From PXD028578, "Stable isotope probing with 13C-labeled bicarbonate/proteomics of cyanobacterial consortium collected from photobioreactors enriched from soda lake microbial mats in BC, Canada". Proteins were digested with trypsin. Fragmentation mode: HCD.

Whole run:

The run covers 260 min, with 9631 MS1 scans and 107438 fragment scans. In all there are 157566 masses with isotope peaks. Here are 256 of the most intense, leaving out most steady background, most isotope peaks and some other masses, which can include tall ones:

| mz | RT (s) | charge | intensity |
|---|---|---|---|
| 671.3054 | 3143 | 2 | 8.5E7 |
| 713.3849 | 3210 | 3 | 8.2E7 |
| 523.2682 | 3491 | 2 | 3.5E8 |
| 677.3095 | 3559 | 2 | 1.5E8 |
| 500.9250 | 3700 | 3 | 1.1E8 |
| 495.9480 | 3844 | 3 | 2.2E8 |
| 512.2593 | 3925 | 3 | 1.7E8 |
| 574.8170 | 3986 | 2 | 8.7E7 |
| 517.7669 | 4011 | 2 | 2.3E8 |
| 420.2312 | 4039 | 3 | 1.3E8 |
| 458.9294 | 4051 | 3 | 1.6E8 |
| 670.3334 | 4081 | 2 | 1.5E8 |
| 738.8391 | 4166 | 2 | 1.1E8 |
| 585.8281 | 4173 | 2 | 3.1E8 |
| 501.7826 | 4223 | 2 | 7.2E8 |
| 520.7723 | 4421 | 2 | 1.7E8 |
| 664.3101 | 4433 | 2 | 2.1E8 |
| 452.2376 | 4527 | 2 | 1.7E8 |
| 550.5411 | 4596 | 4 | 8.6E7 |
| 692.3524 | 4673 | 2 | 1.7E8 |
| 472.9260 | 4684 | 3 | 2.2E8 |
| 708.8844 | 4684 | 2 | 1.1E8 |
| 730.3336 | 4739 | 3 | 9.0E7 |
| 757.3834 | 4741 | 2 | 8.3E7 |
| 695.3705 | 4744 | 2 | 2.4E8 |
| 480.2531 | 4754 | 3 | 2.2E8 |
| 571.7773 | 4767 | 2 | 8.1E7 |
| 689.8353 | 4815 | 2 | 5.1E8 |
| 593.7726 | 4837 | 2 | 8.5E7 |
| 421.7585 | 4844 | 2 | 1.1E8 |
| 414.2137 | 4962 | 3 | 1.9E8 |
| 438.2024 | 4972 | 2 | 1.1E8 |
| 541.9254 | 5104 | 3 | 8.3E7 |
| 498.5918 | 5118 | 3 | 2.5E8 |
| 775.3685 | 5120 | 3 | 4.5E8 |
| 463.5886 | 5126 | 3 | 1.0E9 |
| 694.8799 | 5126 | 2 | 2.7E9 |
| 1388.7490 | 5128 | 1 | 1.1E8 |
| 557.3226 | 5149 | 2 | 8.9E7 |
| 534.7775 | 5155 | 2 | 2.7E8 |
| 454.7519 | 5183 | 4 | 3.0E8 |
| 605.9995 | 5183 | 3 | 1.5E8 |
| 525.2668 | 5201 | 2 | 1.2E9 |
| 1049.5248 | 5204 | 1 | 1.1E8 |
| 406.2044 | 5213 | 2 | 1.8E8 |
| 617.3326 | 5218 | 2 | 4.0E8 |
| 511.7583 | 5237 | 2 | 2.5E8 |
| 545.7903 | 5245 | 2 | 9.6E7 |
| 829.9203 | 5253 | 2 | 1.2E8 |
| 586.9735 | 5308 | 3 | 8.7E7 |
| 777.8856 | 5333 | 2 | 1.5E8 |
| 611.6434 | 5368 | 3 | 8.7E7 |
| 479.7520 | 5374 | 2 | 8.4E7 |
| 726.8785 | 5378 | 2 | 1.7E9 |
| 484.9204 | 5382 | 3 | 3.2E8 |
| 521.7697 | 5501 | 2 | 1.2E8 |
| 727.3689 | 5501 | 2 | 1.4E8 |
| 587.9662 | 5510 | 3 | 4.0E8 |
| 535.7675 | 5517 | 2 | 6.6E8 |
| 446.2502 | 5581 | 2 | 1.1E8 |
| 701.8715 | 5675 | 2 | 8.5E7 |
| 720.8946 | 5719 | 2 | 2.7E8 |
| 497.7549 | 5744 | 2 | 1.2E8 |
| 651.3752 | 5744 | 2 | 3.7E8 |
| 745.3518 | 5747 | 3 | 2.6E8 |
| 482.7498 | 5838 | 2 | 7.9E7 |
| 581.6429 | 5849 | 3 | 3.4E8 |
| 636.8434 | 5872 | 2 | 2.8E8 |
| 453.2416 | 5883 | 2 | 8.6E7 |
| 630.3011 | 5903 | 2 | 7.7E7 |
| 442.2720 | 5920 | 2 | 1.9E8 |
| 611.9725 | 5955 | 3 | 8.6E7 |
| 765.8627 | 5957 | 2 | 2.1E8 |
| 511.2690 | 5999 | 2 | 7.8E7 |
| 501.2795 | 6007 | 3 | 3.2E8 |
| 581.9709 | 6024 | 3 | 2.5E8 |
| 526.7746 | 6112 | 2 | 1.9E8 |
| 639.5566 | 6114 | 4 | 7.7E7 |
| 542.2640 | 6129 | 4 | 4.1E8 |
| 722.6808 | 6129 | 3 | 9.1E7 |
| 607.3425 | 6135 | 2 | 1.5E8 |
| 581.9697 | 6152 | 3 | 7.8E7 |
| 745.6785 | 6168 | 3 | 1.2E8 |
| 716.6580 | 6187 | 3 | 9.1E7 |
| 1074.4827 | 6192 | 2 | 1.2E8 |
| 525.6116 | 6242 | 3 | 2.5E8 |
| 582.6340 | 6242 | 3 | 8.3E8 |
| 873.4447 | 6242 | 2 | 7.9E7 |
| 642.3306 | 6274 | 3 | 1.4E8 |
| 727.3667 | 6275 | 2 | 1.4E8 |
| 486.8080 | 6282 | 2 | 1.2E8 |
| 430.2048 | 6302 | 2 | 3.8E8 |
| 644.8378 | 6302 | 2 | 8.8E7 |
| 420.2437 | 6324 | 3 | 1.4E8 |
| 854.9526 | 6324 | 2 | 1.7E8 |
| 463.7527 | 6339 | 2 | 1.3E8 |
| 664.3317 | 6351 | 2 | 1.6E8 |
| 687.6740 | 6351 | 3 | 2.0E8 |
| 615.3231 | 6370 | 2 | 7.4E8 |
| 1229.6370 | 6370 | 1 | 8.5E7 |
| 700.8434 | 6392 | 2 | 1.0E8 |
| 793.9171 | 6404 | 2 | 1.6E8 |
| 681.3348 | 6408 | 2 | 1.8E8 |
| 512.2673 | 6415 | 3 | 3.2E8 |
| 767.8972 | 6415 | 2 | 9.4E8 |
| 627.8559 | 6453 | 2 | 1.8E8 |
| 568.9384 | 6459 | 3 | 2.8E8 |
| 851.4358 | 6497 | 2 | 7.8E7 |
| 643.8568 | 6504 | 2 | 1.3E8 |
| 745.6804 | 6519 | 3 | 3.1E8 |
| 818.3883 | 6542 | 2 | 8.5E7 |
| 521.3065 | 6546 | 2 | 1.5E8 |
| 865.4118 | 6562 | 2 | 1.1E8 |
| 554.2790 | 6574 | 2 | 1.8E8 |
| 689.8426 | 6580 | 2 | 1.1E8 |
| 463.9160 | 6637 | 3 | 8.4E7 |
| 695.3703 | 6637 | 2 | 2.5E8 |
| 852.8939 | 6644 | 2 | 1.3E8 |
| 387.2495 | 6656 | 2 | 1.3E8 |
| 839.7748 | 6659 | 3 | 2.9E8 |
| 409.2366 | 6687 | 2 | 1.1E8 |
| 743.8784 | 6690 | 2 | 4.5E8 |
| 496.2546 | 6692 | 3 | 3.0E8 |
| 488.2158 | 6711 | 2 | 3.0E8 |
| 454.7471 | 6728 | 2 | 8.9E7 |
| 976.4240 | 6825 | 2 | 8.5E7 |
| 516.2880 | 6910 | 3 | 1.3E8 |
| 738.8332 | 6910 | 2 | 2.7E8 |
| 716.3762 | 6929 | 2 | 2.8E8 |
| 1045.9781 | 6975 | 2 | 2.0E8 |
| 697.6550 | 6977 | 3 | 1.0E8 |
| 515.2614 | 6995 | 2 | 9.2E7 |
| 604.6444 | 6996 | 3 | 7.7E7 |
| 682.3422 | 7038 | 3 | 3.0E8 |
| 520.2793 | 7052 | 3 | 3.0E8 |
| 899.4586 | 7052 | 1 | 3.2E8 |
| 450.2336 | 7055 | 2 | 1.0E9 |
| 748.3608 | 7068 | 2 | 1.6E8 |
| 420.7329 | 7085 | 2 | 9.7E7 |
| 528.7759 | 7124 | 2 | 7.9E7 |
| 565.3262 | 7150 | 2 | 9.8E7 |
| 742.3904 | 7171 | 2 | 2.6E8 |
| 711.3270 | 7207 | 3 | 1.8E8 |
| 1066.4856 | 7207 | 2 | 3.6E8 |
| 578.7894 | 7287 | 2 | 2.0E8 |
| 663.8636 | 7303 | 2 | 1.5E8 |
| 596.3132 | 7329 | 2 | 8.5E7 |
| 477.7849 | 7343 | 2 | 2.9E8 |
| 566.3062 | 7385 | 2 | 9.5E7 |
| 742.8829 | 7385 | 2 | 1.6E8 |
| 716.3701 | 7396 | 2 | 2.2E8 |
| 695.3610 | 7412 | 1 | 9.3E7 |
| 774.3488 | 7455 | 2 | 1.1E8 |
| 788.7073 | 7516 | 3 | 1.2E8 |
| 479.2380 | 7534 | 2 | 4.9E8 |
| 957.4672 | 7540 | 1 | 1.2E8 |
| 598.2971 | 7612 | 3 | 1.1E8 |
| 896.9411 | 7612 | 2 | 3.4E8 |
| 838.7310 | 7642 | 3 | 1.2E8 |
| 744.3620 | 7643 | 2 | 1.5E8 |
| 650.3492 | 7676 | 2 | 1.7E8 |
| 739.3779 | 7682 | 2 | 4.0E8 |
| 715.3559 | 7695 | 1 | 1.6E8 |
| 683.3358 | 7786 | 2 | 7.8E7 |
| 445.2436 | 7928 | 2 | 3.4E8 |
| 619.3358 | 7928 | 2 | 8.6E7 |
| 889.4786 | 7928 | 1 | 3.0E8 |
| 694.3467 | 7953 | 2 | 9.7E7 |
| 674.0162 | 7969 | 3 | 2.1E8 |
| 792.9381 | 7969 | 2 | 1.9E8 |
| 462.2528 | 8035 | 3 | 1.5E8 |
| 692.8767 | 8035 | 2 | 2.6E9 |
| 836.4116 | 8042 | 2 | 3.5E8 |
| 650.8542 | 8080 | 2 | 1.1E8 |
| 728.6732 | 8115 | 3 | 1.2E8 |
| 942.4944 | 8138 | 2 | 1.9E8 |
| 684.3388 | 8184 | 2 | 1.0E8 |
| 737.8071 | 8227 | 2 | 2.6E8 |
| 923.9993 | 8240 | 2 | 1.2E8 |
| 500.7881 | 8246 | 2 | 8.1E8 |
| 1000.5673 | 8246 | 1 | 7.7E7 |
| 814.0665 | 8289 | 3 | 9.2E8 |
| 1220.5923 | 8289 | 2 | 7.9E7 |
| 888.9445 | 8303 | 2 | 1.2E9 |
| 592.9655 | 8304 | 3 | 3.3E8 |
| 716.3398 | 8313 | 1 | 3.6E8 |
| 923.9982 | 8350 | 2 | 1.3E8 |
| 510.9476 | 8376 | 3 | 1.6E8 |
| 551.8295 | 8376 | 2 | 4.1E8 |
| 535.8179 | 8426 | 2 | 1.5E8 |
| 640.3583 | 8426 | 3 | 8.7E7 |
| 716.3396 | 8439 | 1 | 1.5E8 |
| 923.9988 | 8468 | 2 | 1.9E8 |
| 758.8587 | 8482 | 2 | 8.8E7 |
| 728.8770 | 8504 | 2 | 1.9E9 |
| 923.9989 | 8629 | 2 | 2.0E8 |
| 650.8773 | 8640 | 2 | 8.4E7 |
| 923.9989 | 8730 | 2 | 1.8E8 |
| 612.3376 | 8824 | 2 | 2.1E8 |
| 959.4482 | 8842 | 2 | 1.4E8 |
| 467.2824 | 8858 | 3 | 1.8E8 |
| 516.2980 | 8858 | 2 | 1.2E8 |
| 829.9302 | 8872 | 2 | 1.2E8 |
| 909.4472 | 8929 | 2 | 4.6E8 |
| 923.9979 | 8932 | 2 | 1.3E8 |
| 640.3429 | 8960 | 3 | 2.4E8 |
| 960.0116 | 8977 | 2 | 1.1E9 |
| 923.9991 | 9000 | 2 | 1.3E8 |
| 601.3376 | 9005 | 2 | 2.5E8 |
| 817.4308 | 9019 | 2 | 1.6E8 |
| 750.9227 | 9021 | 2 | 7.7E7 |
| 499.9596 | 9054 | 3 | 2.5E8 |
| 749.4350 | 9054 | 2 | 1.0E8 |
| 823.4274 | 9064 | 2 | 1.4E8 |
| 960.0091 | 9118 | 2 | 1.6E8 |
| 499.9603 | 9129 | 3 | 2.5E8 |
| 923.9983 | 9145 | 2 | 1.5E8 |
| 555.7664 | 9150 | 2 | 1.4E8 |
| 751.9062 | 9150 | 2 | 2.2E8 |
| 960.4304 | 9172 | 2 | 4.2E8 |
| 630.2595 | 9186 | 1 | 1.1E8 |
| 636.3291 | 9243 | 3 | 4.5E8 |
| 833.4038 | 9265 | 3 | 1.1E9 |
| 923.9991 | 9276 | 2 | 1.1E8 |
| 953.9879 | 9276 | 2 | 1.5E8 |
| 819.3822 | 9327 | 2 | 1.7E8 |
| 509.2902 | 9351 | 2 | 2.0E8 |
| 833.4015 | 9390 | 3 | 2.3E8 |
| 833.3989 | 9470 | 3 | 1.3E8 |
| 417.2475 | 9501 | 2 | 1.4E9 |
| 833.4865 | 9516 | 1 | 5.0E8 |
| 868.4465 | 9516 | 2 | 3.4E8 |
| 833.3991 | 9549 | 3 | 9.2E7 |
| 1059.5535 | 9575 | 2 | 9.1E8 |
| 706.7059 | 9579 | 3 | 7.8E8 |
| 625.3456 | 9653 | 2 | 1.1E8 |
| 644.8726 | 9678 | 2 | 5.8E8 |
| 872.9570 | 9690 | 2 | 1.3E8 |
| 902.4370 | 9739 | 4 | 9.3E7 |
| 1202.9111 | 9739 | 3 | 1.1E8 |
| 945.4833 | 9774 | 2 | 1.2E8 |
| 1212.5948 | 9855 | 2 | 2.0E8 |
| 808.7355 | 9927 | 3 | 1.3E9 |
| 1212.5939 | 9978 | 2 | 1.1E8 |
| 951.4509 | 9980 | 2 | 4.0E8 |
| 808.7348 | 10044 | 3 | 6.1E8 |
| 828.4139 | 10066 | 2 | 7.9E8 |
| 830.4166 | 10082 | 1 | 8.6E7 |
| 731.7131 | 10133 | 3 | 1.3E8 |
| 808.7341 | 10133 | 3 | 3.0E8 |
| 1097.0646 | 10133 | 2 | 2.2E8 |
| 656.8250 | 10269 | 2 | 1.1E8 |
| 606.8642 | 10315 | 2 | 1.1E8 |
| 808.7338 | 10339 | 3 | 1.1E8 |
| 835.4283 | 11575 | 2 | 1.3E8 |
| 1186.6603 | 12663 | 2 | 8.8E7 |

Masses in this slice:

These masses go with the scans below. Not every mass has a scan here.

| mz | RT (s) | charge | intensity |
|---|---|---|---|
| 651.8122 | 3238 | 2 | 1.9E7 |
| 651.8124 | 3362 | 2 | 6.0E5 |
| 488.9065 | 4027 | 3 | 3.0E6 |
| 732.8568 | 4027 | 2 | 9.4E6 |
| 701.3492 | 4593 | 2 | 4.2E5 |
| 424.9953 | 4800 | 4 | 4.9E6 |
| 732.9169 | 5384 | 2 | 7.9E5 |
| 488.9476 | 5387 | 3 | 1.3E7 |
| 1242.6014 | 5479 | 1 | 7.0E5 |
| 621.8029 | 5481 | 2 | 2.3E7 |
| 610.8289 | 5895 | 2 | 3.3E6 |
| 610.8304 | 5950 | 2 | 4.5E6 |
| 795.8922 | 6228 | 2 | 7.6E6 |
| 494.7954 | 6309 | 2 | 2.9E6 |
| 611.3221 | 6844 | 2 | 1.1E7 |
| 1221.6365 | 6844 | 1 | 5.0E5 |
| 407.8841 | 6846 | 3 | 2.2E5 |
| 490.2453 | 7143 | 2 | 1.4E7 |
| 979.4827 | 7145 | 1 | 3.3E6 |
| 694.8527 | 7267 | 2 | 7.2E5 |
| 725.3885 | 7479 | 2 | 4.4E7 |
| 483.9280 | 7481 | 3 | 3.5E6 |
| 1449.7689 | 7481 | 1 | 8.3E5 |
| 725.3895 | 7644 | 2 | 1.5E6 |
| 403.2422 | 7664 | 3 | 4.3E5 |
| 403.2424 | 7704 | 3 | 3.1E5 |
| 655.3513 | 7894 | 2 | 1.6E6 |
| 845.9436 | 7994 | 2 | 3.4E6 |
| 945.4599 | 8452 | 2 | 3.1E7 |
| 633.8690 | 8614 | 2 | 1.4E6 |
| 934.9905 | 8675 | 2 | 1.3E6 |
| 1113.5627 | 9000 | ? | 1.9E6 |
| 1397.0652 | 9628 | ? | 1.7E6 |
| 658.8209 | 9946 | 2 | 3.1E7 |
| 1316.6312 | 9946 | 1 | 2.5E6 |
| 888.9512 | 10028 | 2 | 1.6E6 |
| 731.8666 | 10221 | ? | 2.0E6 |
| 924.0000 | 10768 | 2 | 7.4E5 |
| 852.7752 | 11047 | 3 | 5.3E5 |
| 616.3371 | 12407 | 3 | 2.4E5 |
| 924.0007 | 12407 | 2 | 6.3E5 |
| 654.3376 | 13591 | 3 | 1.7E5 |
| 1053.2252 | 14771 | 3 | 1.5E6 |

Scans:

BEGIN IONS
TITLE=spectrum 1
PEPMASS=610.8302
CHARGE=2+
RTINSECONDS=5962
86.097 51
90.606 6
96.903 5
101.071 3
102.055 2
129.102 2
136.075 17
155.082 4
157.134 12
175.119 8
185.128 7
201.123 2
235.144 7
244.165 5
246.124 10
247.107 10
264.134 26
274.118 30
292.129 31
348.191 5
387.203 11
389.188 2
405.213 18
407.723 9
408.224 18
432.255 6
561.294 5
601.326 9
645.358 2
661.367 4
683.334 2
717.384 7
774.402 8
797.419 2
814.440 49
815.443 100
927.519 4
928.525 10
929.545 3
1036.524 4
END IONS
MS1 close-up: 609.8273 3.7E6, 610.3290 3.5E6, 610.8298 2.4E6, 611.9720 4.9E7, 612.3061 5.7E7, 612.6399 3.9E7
Putative peptide: AIYVESLSNPK (99%)
Peaks accounted for: {"86.097": "immonium L/I", "102.055": "immonium E", "129.102": "y1-H2O", "136.075": "immonium Y", "157.134": "a2", "185.128": "b2", "244.165": "y2", "348.191": "b3", "645.358": "y6", "774.402": "y7", "1036.524": "y9"}
Probably mixed in: QYIPGVETGVR/2 at m/z 609.83, with y1 175.119, b2 292.129, b3 405.213, y4 432.255, y7 717.384, y8 814.440, y9 927.519

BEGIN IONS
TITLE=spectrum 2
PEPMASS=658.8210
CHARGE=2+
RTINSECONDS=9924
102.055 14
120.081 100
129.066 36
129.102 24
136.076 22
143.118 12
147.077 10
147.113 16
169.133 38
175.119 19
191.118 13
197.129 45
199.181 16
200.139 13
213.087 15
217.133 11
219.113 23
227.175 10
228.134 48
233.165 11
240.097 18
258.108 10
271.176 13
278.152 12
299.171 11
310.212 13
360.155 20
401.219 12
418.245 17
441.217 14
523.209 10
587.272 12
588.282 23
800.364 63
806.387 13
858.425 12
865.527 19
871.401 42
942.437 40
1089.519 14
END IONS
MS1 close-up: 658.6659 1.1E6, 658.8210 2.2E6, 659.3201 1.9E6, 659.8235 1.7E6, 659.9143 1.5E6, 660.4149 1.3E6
Putative peptide: GGLFAAPDFYMK (99%)
Peaks accounted for: {"120.081": "immonium F", "129.102": "y1-H2O", "136.076": "immonium Y", "147.113": "y1", "191.118": "internal-FA-CO", "200.139": "a3", "213.087": "internal-PD", "219.113": "internal-FA", "228.134": "b3", "278.152": "y2", "360.155": "internal-PDF", "441.217": "y3", "588.282": "y4", "800.364": "y6", "871.401": "y7", "942.437": "y8"}

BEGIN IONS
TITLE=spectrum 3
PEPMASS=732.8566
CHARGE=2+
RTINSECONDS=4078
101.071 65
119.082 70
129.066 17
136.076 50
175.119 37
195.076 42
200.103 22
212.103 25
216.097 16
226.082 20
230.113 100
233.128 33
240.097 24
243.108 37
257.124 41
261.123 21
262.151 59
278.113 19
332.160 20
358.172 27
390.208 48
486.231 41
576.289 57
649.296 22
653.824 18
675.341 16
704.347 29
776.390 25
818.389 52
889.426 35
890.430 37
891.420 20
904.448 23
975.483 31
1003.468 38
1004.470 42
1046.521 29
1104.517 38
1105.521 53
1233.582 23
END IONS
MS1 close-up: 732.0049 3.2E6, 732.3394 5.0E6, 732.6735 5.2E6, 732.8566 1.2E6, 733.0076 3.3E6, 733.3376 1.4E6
Putative peptide: GTPYAAQTAAESAAR (99%)
Peaks accounted for: {"101.071": "immonium Q", "136.076": "immonium Y", "175.119": "y1", "653.824": "y13^2+", "675.341": "y7", "704.347": "y14^2+", "776.390": "y8", "904.448": "y9", "975.483": "y10", "1046.521": "y11"}

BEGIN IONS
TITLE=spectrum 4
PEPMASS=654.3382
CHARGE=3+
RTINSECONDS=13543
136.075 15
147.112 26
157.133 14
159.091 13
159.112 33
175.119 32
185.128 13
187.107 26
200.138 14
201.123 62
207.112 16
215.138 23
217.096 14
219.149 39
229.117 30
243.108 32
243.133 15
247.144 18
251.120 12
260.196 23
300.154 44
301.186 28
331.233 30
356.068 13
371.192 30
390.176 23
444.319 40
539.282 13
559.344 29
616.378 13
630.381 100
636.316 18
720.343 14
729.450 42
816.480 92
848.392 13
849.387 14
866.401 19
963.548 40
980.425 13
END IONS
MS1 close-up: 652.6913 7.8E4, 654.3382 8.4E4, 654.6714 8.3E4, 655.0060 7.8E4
Putative peptide: VFNQFTEMFSVADLALK selected as M+1 (99%)
Peaks accounted for: {"147.112": "y1", "157.133": "internal-LA-CO", "159.112": "internal-SV-CO", "185.128": "internal-LA", "187.107": "internal-SV", "201.123": "internal-DL-CO", "219.149": "a2", "229.117": "internal-DL", "243.108": "internal-NQ", "247.144": "b2", "260.196": "y2", "300.154": "internal-ADL", "331.233": "y3", "371.192": "internal-ADLA", "390.176": "internal-FNQ", "444.319": "y4", "539.282": "y10-NH3^2+", "559.344": "y5", "630.381": "y6", "636.316": "b5", "729.450": "y7", "816.480": "y8", "848.392": "b7-H2O", "866.401": "b7", "963.548": "y9"}

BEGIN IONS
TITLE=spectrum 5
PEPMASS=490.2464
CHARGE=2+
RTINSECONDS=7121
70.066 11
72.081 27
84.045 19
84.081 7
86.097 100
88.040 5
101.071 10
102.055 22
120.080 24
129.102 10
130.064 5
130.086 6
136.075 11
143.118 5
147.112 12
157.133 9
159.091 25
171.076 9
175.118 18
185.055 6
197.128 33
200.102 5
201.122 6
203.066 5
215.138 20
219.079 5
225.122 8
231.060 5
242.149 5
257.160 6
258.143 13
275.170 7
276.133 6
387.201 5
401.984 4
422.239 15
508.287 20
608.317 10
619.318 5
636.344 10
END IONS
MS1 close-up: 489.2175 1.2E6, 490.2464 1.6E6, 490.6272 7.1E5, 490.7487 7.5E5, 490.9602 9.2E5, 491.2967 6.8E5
Putative peptide: ELEWFQK (99%)
Peaks accounted for: {"84.045": "immonium E-H2O", "84.081": "immonium K-NH3", "86.097": "immonium L/I", "101.071": "immonium Q", "102.055": "a1", "120.080": "immonium F", "129.102": "y1-H2O", "130.086": "y1-NH3", "147.112": "y1", "159.091": "immonium W", "215.138": "a2", "225.122": "b2-H2O", "257.160": "y2-H2O", "258.143": "y2-NH3", "275.170": "y2", "276.133": "internal-FQ", "422.239": "y3", "608.317": "y4"}

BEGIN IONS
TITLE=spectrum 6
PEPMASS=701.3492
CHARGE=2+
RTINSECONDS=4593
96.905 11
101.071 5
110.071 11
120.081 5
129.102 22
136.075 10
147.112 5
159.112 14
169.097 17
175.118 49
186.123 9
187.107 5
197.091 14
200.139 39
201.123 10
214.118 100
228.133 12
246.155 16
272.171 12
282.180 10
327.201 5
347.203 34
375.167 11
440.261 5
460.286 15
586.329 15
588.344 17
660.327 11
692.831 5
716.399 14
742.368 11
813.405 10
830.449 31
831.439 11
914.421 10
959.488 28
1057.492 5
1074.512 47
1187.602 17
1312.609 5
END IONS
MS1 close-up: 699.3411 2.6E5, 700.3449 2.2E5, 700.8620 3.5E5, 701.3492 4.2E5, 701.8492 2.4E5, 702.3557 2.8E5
Putative peptide: RVEIEDAVEADR (30%); alternatively something else (70%)
Peaks accounted for: {"175.118": "y1", "660.327": "y6", "692.831": "parent-NH3^2+", "742.368": "b6", "813.405": "b7"}

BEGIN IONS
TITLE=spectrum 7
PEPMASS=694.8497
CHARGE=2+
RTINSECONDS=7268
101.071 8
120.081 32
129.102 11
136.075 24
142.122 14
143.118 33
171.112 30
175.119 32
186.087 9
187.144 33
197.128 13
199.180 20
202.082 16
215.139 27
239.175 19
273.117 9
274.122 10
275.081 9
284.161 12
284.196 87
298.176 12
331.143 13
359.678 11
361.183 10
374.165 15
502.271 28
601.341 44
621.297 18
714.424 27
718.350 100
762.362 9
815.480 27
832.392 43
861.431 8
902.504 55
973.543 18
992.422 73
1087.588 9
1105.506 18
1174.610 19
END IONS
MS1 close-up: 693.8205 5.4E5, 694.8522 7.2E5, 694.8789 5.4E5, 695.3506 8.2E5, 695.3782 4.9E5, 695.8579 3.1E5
Putative peptide: GLLIC[+57.0215]NPPYGER (90%)
Peaks accounted for: {"136.075": "immonium Y", "143.118": "a2", "171.112": "b2", "175.119": "y1", "274.122": "internal-IC[+57.0215]", "275.081": "internal-C[+57.0215]N", "284.196": "b3", "359.678": "y6^2+", "361.183": "y3", "621.297": "y5", "718.350": "y6", "832.392": "y7", "992.422": "y8", "1105.506": "y9"}
Probably mixed in: ITSNASTIVANAAR/2 at m/z 694.88, with b2 215.139, y5 502.271, y6 601.341, y7 714.424, y9 902.504, y10 973.543, y11 1087.588, y12 1174.610

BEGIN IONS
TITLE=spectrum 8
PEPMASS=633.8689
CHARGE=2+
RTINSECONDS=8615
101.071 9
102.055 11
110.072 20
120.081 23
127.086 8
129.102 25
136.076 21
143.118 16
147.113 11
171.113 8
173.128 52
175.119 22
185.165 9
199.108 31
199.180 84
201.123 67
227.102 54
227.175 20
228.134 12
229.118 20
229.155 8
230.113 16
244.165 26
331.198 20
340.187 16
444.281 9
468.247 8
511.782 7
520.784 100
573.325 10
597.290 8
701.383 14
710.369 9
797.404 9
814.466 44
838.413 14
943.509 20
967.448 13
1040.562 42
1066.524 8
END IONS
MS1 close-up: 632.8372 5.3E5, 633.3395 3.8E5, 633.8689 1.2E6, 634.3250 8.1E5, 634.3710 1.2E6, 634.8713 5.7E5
Putative peptide: LIPELQELSPK (99%)
Peaks accounted for: {"101.071": "immonium Q", "102.055": "immonium E", "129.102": "y1-H2O", "147.113": "y1", "173.128": "internal-LS-CO", "199.108": "internal-PE-CO", "199.180": "a2", "201.123": "internal-LS", "227.102": "internal-PE", "227.175": "b2", "244.165": "y2", "331.198": "y3", "340.187": "internal-IPE", "444.281": "y4", "468.247": "internal-PELQ", "511.782": "y9-H2O^2+", "520.784": "y9^2+", "573.325": "y5", "597.290": "internal-PELQE", "701.383": "y6", "710.369": "internal-PELQEL", "814.466": "y7", "943.509": "y8", "1040.562": "y9"}

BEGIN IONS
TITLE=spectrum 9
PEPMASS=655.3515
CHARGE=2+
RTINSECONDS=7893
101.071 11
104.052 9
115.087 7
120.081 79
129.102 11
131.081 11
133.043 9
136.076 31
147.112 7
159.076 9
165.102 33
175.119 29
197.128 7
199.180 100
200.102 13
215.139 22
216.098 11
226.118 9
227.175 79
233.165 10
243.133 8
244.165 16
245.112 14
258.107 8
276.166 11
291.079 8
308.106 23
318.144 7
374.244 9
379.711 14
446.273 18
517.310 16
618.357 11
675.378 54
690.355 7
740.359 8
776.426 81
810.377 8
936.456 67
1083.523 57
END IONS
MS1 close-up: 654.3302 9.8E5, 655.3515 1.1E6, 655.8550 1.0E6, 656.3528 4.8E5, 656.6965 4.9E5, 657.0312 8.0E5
Putative peptide: LLFC[+57.0215]TGTAGLTR (99%)
Peaks accounted for: {"120.081": "immonium F", "131.081": "internal-TG-CO", "133.043": "immonium C(cam)", "159.076": "internal-TG", "175.119": "y1", "197.128": "internal-LT-H2O", "199.180": "a2", "215.139": "internal-LT", "227.175": "b2", "276.166": "y2", "308.106": "internal-FC[+57.0215]", "374.244": "b3", "379.711": "y8-H2O^2+", "446.273": "y4", "517.310": "y5", "618.357": "y6", "675.378": "y7", "776.426": "y8", "936.456": "y9", "1083.523": "y10"}

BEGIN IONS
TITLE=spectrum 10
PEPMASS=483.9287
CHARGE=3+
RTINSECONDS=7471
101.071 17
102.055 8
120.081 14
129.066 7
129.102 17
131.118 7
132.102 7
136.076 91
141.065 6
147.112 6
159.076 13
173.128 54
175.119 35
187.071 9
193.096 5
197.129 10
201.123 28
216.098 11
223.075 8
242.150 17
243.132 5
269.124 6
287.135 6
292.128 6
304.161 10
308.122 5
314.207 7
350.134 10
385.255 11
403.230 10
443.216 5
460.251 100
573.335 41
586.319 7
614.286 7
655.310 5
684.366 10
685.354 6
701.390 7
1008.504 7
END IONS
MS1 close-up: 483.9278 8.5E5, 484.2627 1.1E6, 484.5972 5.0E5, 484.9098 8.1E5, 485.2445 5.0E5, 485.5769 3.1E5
Putative peptide: SLLQSGYQIGVER (99%)
Peaks accounted for: {"101.071": "immonium Q", "102.055": "immonium E", "136.076": "immonium Y", "173.128": "a2", "175.119": "y1", "201.123": "b2", "216.098": "internal-QS", "242.150": "internal-LQ", "287.135": "y2-NH3", "292.128": "internal-YQ", "304.161": "y2", "308.122": "internal-SGY", "314.207": "b3", "403.230": "y3", "460.251": "y4", "573.335": "y5", "586.319": "b6", "684.366": "y6-NH3", "701.390": "y6", "1008.504": "y9"}

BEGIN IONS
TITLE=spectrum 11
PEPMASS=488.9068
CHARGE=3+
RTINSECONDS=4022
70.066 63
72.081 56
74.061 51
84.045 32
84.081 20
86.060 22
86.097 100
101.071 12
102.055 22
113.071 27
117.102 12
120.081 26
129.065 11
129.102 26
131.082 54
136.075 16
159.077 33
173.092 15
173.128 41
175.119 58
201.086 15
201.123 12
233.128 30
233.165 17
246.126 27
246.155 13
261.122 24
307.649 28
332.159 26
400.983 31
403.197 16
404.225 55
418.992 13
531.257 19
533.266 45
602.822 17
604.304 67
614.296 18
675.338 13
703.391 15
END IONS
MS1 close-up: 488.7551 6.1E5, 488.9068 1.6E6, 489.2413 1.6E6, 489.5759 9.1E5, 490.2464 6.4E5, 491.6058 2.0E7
Putative peptide: GTPYAAQTAAESAAR (99%)
Peaks accounted for: {"70.066": "immonium P", "74.061": "immonium T", "84.045": "immonium E-H2O", "101.071": "immonium Q", "102.055": "immonium E", "131.082": "a2", "136.075": "immonium Y", "159.077": "b2", "175.119": "y1", "246.155": "y2", "332.159": "internal-PYA", "403.197": "internal-PYAA", "404.225": "y4", "531.257": "internal-PYAAQ", "533.266": "y5", "604.304": "y6", "675.338": "y7"}

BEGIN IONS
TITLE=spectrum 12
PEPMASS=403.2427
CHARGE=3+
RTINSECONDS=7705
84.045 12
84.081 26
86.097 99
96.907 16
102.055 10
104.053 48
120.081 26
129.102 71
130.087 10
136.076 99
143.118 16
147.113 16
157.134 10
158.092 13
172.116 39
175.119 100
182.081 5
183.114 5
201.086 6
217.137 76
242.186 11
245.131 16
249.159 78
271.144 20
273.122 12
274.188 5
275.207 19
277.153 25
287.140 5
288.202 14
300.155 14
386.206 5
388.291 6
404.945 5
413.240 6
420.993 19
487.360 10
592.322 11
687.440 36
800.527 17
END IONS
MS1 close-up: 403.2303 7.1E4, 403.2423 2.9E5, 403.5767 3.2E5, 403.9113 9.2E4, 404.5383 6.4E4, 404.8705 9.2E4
Putative peptide: MLYLAEVLKK (99%)
Peaks accounted for: {"84.045": "immonium E-H2O", "84.081": "immonium K-NH3", "86.097": "immonium L/I", "102.055": "immonium E", "104.053": "immonium M", "129.102": "y1-H2O", "130.087": "y1-NH3", "136.076": "immonium Y", "147.113": "y1", "201.086": "internal-AE", "217.137": "a2", "242.186": "internal-LK", "245.131": "b2", "249.159": "internal-LY-CO", "275.207": "y2", "277.153": "internal-LY", "300.155": "internal-AEV", "388.291": "y3", "413.240": "internal-LAEV", "487.360": "y4", "592.322": "b5", "687.440": "y6", "800.527": "y7"}

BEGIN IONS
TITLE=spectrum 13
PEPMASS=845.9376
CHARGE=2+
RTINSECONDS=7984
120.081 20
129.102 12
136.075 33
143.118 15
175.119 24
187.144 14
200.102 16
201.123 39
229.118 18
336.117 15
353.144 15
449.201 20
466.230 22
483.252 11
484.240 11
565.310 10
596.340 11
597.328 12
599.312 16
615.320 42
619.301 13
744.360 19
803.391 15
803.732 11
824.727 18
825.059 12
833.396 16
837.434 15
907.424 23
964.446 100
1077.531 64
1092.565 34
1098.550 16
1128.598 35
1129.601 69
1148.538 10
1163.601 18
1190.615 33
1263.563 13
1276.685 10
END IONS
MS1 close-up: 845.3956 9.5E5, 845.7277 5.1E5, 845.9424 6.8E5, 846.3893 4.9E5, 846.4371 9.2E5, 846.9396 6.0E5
Putative peptide: QATSLLLGYEPNTAGR (99%)
Peaks accounted for: {"136.075": "immonium Y", "175.119": "y1", "200.102": "b2", "201.123": "internal-SL", "483.252": "b5-H2O", "484.240": "b5-NH3", "596.340": "b6-H2O", "597.328": "b6-NH3", "615.320": "y6", "744.360": "y7", "837.434": "parent-NH3^2+", "907.424": "y8", "964.446": "y9", "1077.531": "y10", "1190.615": "y11"}

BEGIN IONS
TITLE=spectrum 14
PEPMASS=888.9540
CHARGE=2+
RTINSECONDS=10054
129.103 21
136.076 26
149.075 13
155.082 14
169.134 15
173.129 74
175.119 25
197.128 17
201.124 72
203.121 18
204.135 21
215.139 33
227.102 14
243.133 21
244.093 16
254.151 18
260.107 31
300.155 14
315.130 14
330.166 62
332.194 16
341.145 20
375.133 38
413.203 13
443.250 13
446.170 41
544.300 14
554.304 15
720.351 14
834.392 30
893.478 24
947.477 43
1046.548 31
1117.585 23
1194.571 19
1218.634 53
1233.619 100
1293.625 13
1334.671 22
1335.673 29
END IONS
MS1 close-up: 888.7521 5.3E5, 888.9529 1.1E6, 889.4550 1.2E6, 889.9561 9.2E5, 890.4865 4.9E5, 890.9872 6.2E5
Putative peptide: SLELTPENPEIMYLK (90%)
Peaks accounted for: {"129.103": "y1-H2O", "136.076": "immonium Y", "173.129": "a2", "201.124": "b2", "330.166": "b3", "341.145": "internal-PEN", "443.250": "b4", "544.300": "b5", "554.304": "y4", "893.478": "y7", "1233.619": "y10", "1334.671": "y11", "1335.673": "y11 isotope"}

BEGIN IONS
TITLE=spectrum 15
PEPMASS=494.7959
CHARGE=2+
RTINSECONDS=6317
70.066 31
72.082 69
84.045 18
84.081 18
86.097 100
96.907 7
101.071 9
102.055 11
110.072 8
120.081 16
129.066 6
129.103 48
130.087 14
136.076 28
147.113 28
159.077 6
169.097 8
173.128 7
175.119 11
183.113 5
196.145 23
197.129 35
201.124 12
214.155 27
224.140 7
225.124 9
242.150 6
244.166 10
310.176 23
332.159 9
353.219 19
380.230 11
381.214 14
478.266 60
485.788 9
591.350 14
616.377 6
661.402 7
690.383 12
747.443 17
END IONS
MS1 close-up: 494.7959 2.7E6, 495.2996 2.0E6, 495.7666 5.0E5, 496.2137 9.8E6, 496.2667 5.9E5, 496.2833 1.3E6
Putative peptide: QLGVIPAYK (99%)
Peaks accounted for: {"70.066": "immonium P", "72.082": "immonium V", "84.045": "immonium Q-NH3", "84.081": "immonium K-NH3", "86.097": "immonium L/I", "101.071": "a1", "129.103": "y1-H2O", "130.087": "y1-NH3", "136.076": "immonium Y", "147.113": "y1", "169.097": "internal-PA", "214.155": "a2", "224.140": "b2-H2O", "225.124": "b2-NH3", "242.150": "b2", "310.176": "y2", "332.159": "internal-PAY", "380.230": "b4-H2O", "381.214": "y3", "478.266": "y4", "485.788": "parent-H2O^2+", "591.350": "y5", "661.402": "b7-H2O", "747.443": "y7"}

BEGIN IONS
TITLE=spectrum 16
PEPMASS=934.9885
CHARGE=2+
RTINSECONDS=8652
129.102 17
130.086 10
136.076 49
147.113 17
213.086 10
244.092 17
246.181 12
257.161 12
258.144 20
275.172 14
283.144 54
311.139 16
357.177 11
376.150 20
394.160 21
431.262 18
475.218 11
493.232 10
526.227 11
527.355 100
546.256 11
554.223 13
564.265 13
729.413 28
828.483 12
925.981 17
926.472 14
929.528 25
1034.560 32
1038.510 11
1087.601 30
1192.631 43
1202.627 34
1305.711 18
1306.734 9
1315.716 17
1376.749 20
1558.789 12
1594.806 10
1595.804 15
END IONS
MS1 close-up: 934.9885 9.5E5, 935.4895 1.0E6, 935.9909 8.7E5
Putative peptide: no reliable match

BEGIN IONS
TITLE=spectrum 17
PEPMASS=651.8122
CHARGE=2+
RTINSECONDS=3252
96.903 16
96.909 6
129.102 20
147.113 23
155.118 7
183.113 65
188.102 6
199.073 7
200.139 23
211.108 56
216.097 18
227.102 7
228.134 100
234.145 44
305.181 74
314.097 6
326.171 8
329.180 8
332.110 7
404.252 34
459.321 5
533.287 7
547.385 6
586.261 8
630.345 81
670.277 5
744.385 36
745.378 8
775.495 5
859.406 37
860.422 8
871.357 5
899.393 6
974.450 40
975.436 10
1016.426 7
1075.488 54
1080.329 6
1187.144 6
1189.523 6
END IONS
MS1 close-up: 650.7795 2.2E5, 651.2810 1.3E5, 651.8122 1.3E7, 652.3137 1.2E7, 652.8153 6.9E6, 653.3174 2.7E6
Putative peptide: LNTDDNPEVASK (99%)
Peaks accounted for: {"129.102": "y1-H2O", "147.113": "y1", "188.102": "internal-NT-CO", "200.139": "a2", "211.108": "b2-NH3", "216.097": "internal-NT", "227.102": "internal-PE", "228.134": "b2", "234.145": "y2", "305.181": "y3", "314.097": "internal-TDD-H2O", "326.171": "internal-PEV", "329.180": "b3", "332.110": "internal-TDD", "404.252": "y4", "533.287": "y5", "586.261": "y11-H2O^2+", "630.345": "y6", "744.385": "y7", "859.406": "y8", "974.450": "y9", "1075.488": "y10", "1189.523": "y11"}

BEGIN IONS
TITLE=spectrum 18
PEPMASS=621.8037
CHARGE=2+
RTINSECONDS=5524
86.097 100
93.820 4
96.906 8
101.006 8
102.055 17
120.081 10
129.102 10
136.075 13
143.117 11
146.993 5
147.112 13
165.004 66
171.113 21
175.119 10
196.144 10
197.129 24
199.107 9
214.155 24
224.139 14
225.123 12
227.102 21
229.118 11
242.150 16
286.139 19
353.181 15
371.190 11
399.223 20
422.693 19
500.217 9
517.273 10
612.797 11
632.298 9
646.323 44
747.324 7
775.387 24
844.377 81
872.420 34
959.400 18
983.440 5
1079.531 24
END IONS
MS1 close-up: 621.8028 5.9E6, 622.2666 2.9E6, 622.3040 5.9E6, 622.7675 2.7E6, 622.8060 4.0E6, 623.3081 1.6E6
Putative peptide: LGIDPDDEAAAR (99%)
Peaks accounted for: {"86.097": "immonium L/I", "102.055": "immonium E", "143.117": "a2", "171.113": "b2", "175.119": "y1", "286.139": "internal-GID", "399.223": "b4", "422.693": "y8^2+", "517.273": "y5", "612.797": "parent-H2O^2+", "632.298": "y6", "747.324": "y7", "844.377": "y8", "959.400": "y9"}

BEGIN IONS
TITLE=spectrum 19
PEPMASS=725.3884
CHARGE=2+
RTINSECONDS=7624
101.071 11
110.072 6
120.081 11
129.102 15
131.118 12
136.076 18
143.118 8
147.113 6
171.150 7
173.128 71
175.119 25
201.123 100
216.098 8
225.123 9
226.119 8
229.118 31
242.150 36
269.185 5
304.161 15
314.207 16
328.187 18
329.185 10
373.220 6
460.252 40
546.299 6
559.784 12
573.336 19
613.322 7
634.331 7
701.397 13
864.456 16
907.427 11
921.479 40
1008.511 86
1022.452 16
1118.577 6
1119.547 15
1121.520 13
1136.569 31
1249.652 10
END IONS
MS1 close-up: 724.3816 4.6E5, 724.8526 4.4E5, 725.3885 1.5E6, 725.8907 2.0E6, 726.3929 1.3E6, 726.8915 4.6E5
Same neutral mass as scan 10, in a different charge state, but 3 min later. Recurring here: scan 10's b2, b3, y1, y2, y4, y5, y6 and y9.
Putative peptide: SLLQSGYQIGVER (99%)
Peaks accounted for: {"101.071": "immonium Q", "136.076": "immonium Y", "173.128": "a2", "175.119": "y1", "201.123": "b2", "216.098": "internal-QS", "229.118": "internal-VE", "242.150": "internal-LQ", "304.161": "y2", "314.207": "b3", "460.252": "y4", "559.784": "y10-H2O^2+", "573.336": "y5", "701.397": "y6", "864.456": "y7", "921.479": "y8", "1008.511": "y9", "1119.547": "y10-NH3", "1136.569": "y10", "1249.652": "y11"}

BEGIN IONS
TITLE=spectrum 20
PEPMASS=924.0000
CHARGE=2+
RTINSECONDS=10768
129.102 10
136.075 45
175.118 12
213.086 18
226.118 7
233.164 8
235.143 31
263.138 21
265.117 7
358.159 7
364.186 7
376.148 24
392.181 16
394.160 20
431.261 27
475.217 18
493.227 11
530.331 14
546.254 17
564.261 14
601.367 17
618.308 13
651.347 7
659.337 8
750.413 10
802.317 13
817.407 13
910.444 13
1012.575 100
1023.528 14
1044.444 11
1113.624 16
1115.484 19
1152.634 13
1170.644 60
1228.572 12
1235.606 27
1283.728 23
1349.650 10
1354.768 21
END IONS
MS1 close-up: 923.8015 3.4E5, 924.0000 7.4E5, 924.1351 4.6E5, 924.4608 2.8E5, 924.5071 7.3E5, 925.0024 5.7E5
Putative peptide: ETYVALGTPGASVAVGVQK (99%)
Peaks accounted for: {"129.102": "y1-H2O", "136.075": "immonium Y", "213.086": "b2-H2O", "226.118": "internal-PGA", "235.143": "internal-YV-CO", "263.138": "internal-YV", "265.117": "internal-TY", "364.186": "internal-TYV", "376.148": "b3-H2O", "394.160": "b3", "431.261": "y4", "475.217": "b4-H2O", "493.227": "b4", "530.331": "y5", "546.254": "b5-H2O", "564.261": "b5", "601.367": "y6", "659.337": "b6-H2O", "817.407": "b8-H2O", "1012.575": "y11", "1113.624": "y12", "1152.634": "y13-H2O", "1170.644": "y13", "1283.728": "y14", "1354.768": "y15"}

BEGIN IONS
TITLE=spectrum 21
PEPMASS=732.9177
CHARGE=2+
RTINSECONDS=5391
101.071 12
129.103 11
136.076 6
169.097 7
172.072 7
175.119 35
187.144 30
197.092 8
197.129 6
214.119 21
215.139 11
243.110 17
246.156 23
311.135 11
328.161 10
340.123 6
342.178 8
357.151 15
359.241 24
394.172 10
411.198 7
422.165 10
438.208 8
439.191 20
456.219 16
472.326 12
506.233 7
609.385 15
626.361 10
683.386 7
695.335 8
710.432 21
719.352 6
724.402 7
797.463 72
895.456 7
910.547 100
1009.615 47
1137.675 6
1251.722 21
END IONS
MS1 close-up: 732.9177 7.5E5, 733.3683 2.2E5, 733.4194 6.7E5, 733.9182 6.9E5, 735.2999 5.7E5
Putative peptide: VNGGQVLSTHIIAR (99%)
Peaks accounted for: {"101.071": "immonium Q", "172.072": "internal-NG", "175.119": "y1", "197.092": "b2-NH3", "214.119": "b2", "243.110": "internal-GGQ", "246.156": "y2", "311.135": "b4-NH3", "328.161": "b4", "342.178": "internal-GGQV", "357.151": "internal-NGGQ", "359.241": "y3", "438.208": "b5-H2O", "439.191": "b5-NH3", "456.219": "b5", "472.326": "y4", "609.385": "y5", "626.361": "y12^2+", "683.386": "y13^2+", "710.432": "y6", "724.402": "parent-NH3^2+", "797.463": "y7", "910.547": "y8", "1009.615": "y9", "1137.675": "y10", "1251.722": "y12"}

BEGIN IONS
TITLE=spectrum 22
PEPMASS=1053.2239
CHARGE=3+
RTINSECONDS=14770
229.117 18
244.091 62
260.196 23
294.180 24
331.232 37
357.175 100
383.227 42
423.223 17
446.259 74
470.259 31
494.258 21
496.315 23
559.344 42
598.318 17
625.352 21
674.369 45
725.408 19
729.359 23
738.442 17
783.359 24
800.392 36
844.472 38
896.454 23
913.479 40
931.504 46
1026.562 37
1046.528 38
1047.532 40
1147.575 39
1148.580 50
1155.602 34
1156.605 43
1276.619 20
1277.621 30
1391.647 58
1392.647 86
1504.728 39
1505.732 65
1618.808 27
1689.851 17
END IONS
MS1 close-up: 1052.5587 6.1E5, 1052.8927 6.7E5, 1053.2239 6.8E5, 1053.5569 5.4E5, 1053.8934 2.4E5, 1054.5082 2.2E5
Putative peptide: NEILQMALLEPTLAILDETDSGLDIDALK selected as M+3 (99%)
Peaks accounted for: {"229.117": "internal-LD", "244.091": "b2", "260.196": "y2", "331.232": "y3", "357.175": "b3", "383.227": "internal-PTLA", "446.259": "y4", "470.259": "b4", "559.344": "y5", "598.318": "b5", "674.369": "y6", "729.359": "b6", "783.359": "b7-NH3", "800.392": "b7", "844.472": "y8", "896.454": "b8-NH3", "913.479": "b8", "931.504": "y9", "1026.562": "b9", "1046.528": "y10", "1047.532": "y10 isotope", "1147.575": "y11", "1148.580": "y11 isotope", "1155.602": "b10", "1156.605": "b10 isotope", "1276.619": "y12", "1277.621": "y12 isotope", "1391.647": "y13", "1392.647": "y13 isotope", "1504.728": "y14", "1505.732": "y14 isotope"}

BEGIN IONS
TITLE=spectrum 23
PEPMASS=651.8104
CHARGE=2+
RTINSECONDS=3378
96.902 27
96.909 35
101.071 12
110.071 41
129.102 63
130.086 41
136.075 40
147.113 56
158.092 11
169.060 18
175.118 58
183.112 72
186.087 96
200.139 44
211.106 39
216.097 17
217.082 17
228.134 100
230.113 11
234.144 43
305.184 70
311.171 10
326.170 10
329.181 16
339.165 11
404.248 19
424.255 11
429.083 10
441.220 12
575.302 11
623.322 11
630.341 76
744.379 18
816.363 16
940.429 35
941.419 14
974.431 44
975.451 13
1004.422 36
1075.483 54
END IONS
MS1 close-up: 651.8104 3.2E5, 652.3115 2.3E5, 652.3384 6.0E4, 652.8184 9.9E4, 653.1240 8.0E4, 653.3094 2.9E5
The same precursor as scan 17, but 2 min later. Recurring here: scan 17's y1, y2, y3, y4, y6, y7, y9 and y10.
Putative peptide: LNTDDNPEVASK (99%)
Peaks accounted for: {"129.102": "y1-H2O", "130.086": "y1-NH3", "147.113": "y1", "200.139": "a2", "211.106": "b2-NH3", "216.097": "internal-NT", "217.082": "internal-TD", "228.134": "b2", "234.144": "y2", "305.184": "y3", "311.171": "b3-H2O", "326.170": "internal-PEV", "329.181": "b3", "404.248": "y4", "630.341": "y6", "744.379": "y7", "974.431": "y9", "1075.483": "y10"}

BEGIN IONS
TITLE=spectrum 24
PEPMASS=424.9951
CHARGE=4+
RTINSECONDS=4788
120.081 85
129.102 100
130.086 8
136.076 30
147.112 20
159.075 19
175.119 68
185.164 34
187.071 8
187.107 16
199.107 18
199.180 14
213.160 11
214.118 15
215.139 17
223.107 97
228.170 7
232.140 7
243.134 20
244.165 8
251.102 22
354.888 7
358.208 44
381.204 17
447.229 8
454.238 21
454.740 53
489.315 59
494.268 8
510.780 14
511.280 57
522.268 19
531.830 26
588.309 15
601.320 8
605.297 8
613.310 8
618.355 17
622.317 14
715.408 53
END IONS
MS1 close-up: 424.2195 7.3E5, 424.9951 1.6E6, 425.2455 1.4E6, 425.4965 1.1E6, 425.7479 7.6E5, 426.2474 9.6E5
Putative peptide: IVKLEVDANPESVKR (90%)
Peaks accounted for: {"175.119": "y1", "185.164": "a2", "213.160": "b2", "358.208": "y6^2+", "489.315": "y4", "613.310": "y11-H2O^2+", "618.355": "y5", "622.317": "y11^2+", "715.408": "y6"}

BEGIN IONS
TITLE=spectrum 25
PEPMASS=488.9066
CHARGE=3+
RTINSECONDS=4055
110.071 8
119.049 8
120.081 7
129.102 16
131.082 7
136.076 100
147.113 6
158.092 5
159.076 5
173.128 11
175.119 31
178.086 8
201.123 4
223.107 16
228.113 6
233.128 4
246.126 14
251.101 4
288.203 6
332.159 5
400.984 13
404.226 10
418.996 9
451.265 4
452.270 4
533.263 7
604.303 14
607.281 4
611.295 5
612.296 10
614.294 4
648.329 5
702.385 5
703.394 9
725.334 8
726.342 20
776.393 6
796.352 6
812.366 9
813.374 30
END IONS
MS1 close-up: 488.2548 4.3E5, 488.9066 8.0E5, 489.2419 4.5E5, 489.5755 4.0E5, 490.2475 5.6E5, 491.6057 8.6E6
Same precursor as scan 11. Recurring here: that scan's b2, y1, y4, y5 and y6.
Putative peptide: GTPYAAQTAAESAAR (90%)
Peaks accounted for: {"131.082": "a2", "136.076": "immonium Y", "158.092": "y1-NH3", "159.076": "b2", "175.119": "y1", "332.159": "internal-PYA", "404.226": "y4", "533.263": "y5", "604.303": "y6", "776.393": "y8"}

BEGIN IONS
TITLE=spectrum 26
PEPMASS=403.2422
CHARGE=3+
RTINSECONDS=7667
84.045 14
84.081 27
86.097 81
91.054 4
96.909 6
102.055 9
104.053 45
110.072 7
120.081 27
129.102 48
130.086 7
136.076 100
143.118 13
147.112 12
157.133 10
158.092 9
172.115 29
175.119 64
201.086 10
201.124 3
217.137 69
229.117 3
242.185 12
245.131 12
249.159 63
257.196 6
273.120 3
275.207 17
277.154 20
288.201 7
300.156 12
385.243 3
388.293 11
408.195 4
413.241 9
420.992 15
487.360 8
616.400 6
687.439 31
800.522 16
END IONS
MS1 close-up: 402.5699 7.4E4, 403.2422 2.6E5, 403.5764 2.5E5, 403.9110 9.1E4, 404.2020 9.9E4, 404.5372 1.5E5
The same precursor as scan 12. Recurring here: scan 12's b2, y1, y2, y3, y4, y6 and y7.
Putative peptide: MLYLAEVLKK (99%)
Peaks accounted for: {"84.045": "immonium E-H2O", "84.081": "immonium K-NH3", "86.097": "immonium L/I", "102.055": "immonium E", "104.053": "immonium M", "129.102": "y1-H2O", "130.086": "y1-NH3", "136.076": "immonium Y", "147.112": "y1", "201.086": "internal-AE", "201.124": "internal-EV-CO", "217.137": "a2", "229.117": "internal-EV", "242.185": "internal-LK", "245.131": "b2", "249.159": "internal-LY-CO", "257.196": "y2-H2O", "275.207": "y2", "277.154": "internal-LY", "300.156": "internal-AEV", "388.293": "y3", "408.195": "b3", "413.241": "internal-LAEV", "487.360": "y4", "616.400": "y5", "687.439": "y6", "800.522": "y7"}

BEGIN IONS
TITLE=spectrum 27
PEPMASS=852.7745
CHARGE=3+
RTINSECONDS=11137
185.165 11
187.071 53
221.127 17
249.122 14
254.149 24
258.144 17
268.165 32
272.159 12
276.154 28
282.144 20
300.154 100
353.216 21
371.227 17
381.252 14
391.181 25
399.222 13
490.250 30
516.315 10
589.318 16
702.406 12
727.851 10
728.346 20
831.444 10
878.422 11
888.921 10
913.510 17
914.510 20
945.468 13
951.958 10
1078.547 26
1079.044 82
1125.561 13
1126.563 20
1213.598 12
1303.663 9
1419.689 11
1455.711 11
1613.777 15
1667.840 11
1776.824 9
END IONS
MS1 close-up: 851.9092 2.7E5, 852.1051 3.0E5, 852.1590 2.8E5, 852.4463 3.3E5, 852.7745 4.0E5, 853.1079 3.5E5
Putative peptide: no reliable match

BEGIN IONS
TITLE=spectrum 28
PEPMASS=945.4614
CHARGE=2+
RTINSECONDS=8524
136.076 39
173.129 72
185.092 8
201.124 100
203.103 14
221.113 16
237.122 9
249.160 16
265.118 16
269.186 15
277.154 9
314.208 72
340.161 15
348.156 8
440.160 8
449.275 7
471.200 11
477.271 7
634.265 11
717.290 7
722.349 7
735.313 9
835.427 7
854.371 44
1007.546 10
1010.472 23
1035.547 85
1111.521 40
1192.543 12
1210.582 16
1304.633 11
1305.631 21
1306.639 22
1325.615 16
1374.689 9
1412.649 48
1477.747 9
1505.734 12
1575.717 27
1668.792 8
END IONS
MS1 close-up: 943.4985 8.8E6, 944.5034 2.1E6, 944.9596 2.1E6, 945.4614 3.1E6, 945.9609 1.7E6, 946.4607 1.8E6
Putative peptide: not identified

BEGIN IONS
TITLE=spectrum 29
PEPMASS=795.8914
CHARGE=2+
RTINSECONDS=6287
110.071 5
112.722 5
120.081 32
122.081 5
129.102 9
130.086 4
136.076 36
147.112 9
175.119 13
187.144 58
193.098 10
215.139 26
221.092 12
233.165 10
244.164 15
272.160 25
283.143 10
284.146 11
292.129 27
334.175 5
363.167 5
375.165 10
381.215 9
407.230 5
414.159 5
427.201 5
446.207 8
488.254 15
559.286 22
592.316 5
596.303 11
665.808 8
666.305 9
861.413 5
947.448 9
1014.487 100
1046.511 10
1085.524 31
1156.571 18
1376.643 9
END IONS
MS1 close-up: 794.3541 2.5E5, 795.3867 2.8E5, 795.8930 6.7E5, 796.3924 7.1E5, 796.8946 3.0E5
Putative peptide: TLGYAAPGTYSQYAK (99%)
Peaks accounted for: {"129.102": "y1-H2O", "130.086": "y1-NH3", "136.076": "immonium Y", "147.112": "y1", "187.144": "a2", "193.098": "internal-GY-CO", "215.139": "b2", "221.092": "internal-GY", "244.164": "a3", "272.160": "b3", "292.129": "internal-QY", "334.175": "internal-LGY", "363.167": "internal-QYA", "381.215": "y3", "488.254": "b5-H2O", "559.286": "b6-H2O", "596.303": "y5", "1014.487": "y9", "1085.524": "y10", "1156.571": "y11", "1376.643": "y13"}

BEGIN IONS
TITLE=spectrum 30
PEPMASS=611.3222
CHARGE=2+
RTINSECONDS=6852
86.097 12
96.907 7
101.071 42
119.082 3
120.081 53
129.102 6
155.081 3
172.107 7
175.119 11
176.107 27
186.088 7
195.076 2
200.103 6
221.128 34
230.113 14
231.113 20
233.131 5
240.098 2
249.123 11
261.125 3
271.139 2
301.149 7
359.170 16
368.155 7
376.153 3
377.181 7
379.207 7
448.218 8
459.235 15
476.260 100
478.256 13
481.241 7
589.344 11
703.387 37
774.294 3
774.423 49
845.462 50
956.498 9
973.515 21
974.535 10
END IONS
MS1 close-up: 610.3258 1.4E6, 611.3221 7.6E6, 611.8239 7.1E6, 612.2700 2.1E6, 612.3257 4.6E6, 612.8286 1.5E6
Putative peptide: FTQAANIPGFR (99%)
Peaks accounted for: {"86.097": "immonium L/I", "101.071": "immonium Q", "120.081": "immonium F", "155.081": "internal-PG", "172.107": "internal-QA-CO", "175.119": "y1", "186.088": "internal-AN", "200.103": "internal-QA", "221.128": "a2", "230.113": "internal-TQ", "231.113": "b2-H2O", "249.123": "b2", "271.139": "internal-QAA", "301.149": "internal-TQA", "359.170": "b3-H2O", "377.181": "b3", "379.207": "y3", "448.218": "b4", "459.235": "y4-NH3", "476.260": "y4", "589.344": "y5", "703.387": "y6", "774.423": "y7", "845.462": "y8", "956.498": "y9-NH3", "973.515": "y9"}

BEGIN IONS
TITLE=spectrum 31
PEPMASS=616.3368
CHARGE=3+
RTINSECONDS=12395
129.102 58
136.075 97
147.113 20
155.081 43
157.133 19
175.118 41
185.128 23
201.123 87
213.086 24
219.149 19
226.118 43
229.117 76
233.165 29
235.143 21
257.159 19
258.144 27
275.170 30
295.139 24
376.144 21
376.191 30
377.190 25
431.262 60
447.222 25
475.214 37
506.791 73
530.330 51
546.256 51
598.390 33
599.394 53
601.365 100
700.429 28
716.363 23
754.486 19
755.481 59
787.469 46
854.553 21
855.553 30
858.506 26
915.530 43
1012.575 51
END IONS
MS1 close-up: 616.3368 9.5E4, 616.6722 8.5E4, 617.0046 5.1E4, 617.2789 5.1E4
The same neutral mass as scan 20, at another charge, but 27 min later. Shared peaks include that scan's y4, y5, y6 and y11.
Putative peptide: ETYVALGTPGASVAVGVQK (99%)
Peaks accounted for: {"129.102": "y1-H2O", "136.075": "immonium Y", "147.113": "y1", "155.081": "internal-PG", "157.133": "internal-AL-CO", "185.128": "internal-AL", "213.086": "b2-H2O", "226.118": "internal-PGA", "257.159": "y5-NH3^2+", "258.144": "y2-NH3", "275.170": "y2", "376.144": "b3-H2O", "431.262": "y4", "475.214": "b4-H2O", "506.791": "y11^2+", "530.330": "y5", "546.256": "b5-H2O", "601.365": "y6", "700.429": "y7", "716.363": "b7-H2O", "787.469": "y8", "858.506": "y9", "915.530": "y10", "1012.575": "y11"}

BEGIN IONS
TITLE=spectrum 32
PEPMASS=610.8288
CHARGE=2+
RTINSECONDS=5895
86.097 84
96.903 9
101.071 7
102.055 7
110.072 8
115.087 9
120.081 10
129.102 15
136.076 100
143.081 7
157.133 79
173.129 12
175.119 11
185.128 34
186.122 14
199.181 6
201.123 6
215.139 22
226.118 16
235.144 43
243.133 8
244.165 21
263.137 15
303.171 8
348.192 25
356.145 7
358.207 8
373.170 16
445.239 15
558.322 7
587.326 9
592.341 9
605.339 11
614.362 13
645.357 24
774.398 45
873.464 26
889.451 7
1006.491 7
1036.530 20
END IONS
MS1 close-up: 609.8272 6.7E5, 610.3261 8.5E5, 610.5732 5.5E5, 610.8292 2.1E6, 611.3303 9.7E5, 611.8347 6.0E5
Same precursor as scan 1. Shared peaks include that scan's b2, b3, y2, y6, y7 and y9.
Putative peptide: AIYVESLSNPK (99%)
Peaks accounted for: {"86.097": "immonium L/I", "102.055": "immonium E", "129.102": "y1-H2O", "136.076": "immonium Y", "157.133": "a2", "173.129": "internal-SL-CO", "185.128": "b2", "201.123": "internal-SL", "235.144": "internal-YV-CO", "244.165": "y2", "263.137": "internal-YV", "348.192": "b3", "358.207": "y3", "445.239": "y4", "558.322": "y5", "645.357": "y6", "774.398": "y7", "873.464": "y8", "1036.530": "y9"}

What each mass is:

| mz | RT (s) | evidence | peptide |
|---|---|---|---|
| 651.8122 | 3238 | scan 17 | LNTDDNPEVASK |
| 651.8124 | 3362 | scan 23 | LNTDDNPEVASK |
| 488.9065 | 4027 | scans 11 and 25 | GTPYAAQTAAESAAR |
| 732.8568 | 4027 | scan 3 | GTPYAAQTAAESAAR |
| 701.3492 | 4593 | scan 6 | RVEIEDAVEADR (only a guess) |
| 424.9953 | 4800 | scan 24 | IVKLEVDANPESVKR |
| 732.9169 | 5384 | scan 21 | VNGGQVLSTHIIAR |
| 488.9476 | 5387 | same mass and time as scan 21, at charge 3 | VNGGQVLSTHIIAR |
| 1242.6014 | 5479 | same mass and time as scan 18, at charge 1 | LGIDPDDEAAAR |
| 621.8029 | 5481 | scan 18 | LGIDPDDEAAAR |
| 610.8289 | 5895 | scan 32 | AIYVESLSNPK |
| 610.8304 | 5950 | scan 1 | AIYVESLSNPK |
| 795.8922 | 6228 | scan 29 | TLGYAAPGTYSQYAK |
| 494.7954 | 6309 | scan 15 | QLGVIPAYK |
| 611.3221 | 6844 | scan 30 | FTQAANIPGFR |
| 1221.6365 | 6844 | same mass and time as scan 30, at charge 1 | FTQAANIPGFR |
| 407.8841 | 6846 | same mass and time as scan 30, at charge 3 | FTQAANIPGFR |
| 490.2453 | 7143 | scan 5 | ELEWFQK |
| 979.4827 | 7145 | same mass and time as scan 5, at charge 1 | ELEWFQK |
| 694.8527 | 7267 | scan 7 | GLLIC[+57.0215]NPPYGER |
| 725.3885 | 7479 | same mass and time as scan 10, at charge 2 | SLLQSGYQIGVER |
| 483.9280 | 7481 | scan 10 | SLLQSGYQIGVER |
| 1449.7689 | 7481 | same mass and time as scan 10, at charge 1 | SLLQSGYQIGVER |
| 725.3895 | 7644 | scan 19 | SLLQSGYQIGVER |
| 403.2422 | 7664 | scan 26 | MLYLAEVLKK |
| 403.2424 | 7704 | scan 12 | MLYLAEVLKK |
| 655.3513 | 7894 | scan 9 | LLFC[+57.0215]TGTAGLTR |
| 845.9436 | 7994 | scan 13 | QATSLLLGYEPNTAGR |
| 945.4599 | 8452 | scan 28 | no label |
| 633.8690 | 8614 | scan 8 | LIPELQELSPK |
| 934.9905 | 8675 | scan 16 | no label |
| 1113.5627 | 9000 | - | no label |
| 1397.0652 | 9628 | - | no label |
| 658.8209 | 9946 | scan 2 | GGLFAAPDFYMK |
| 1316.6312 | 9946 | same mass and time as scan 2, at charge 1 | GGLFAAPDFYMK |
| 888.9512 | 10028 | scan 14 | SLELTPENPEIMYLK |
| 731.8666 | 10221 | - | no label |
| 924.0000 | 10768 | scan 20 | ETYVALGTPGASVAVGVQK |
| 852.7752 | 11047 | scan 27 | no label |
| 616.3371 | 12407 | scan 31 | ETYVALGTPGASVAVGVQK |
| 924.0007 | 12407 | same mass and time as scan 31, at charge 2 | ETYVALGTPGASVAVGVQK |
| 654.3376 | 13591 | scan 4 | VFNQFTEMFSVADLALK selected as M+1 |
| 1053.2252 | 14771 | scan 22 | NEILQMALLEPTLAILDETDSGLDIDALK selected as M+3 |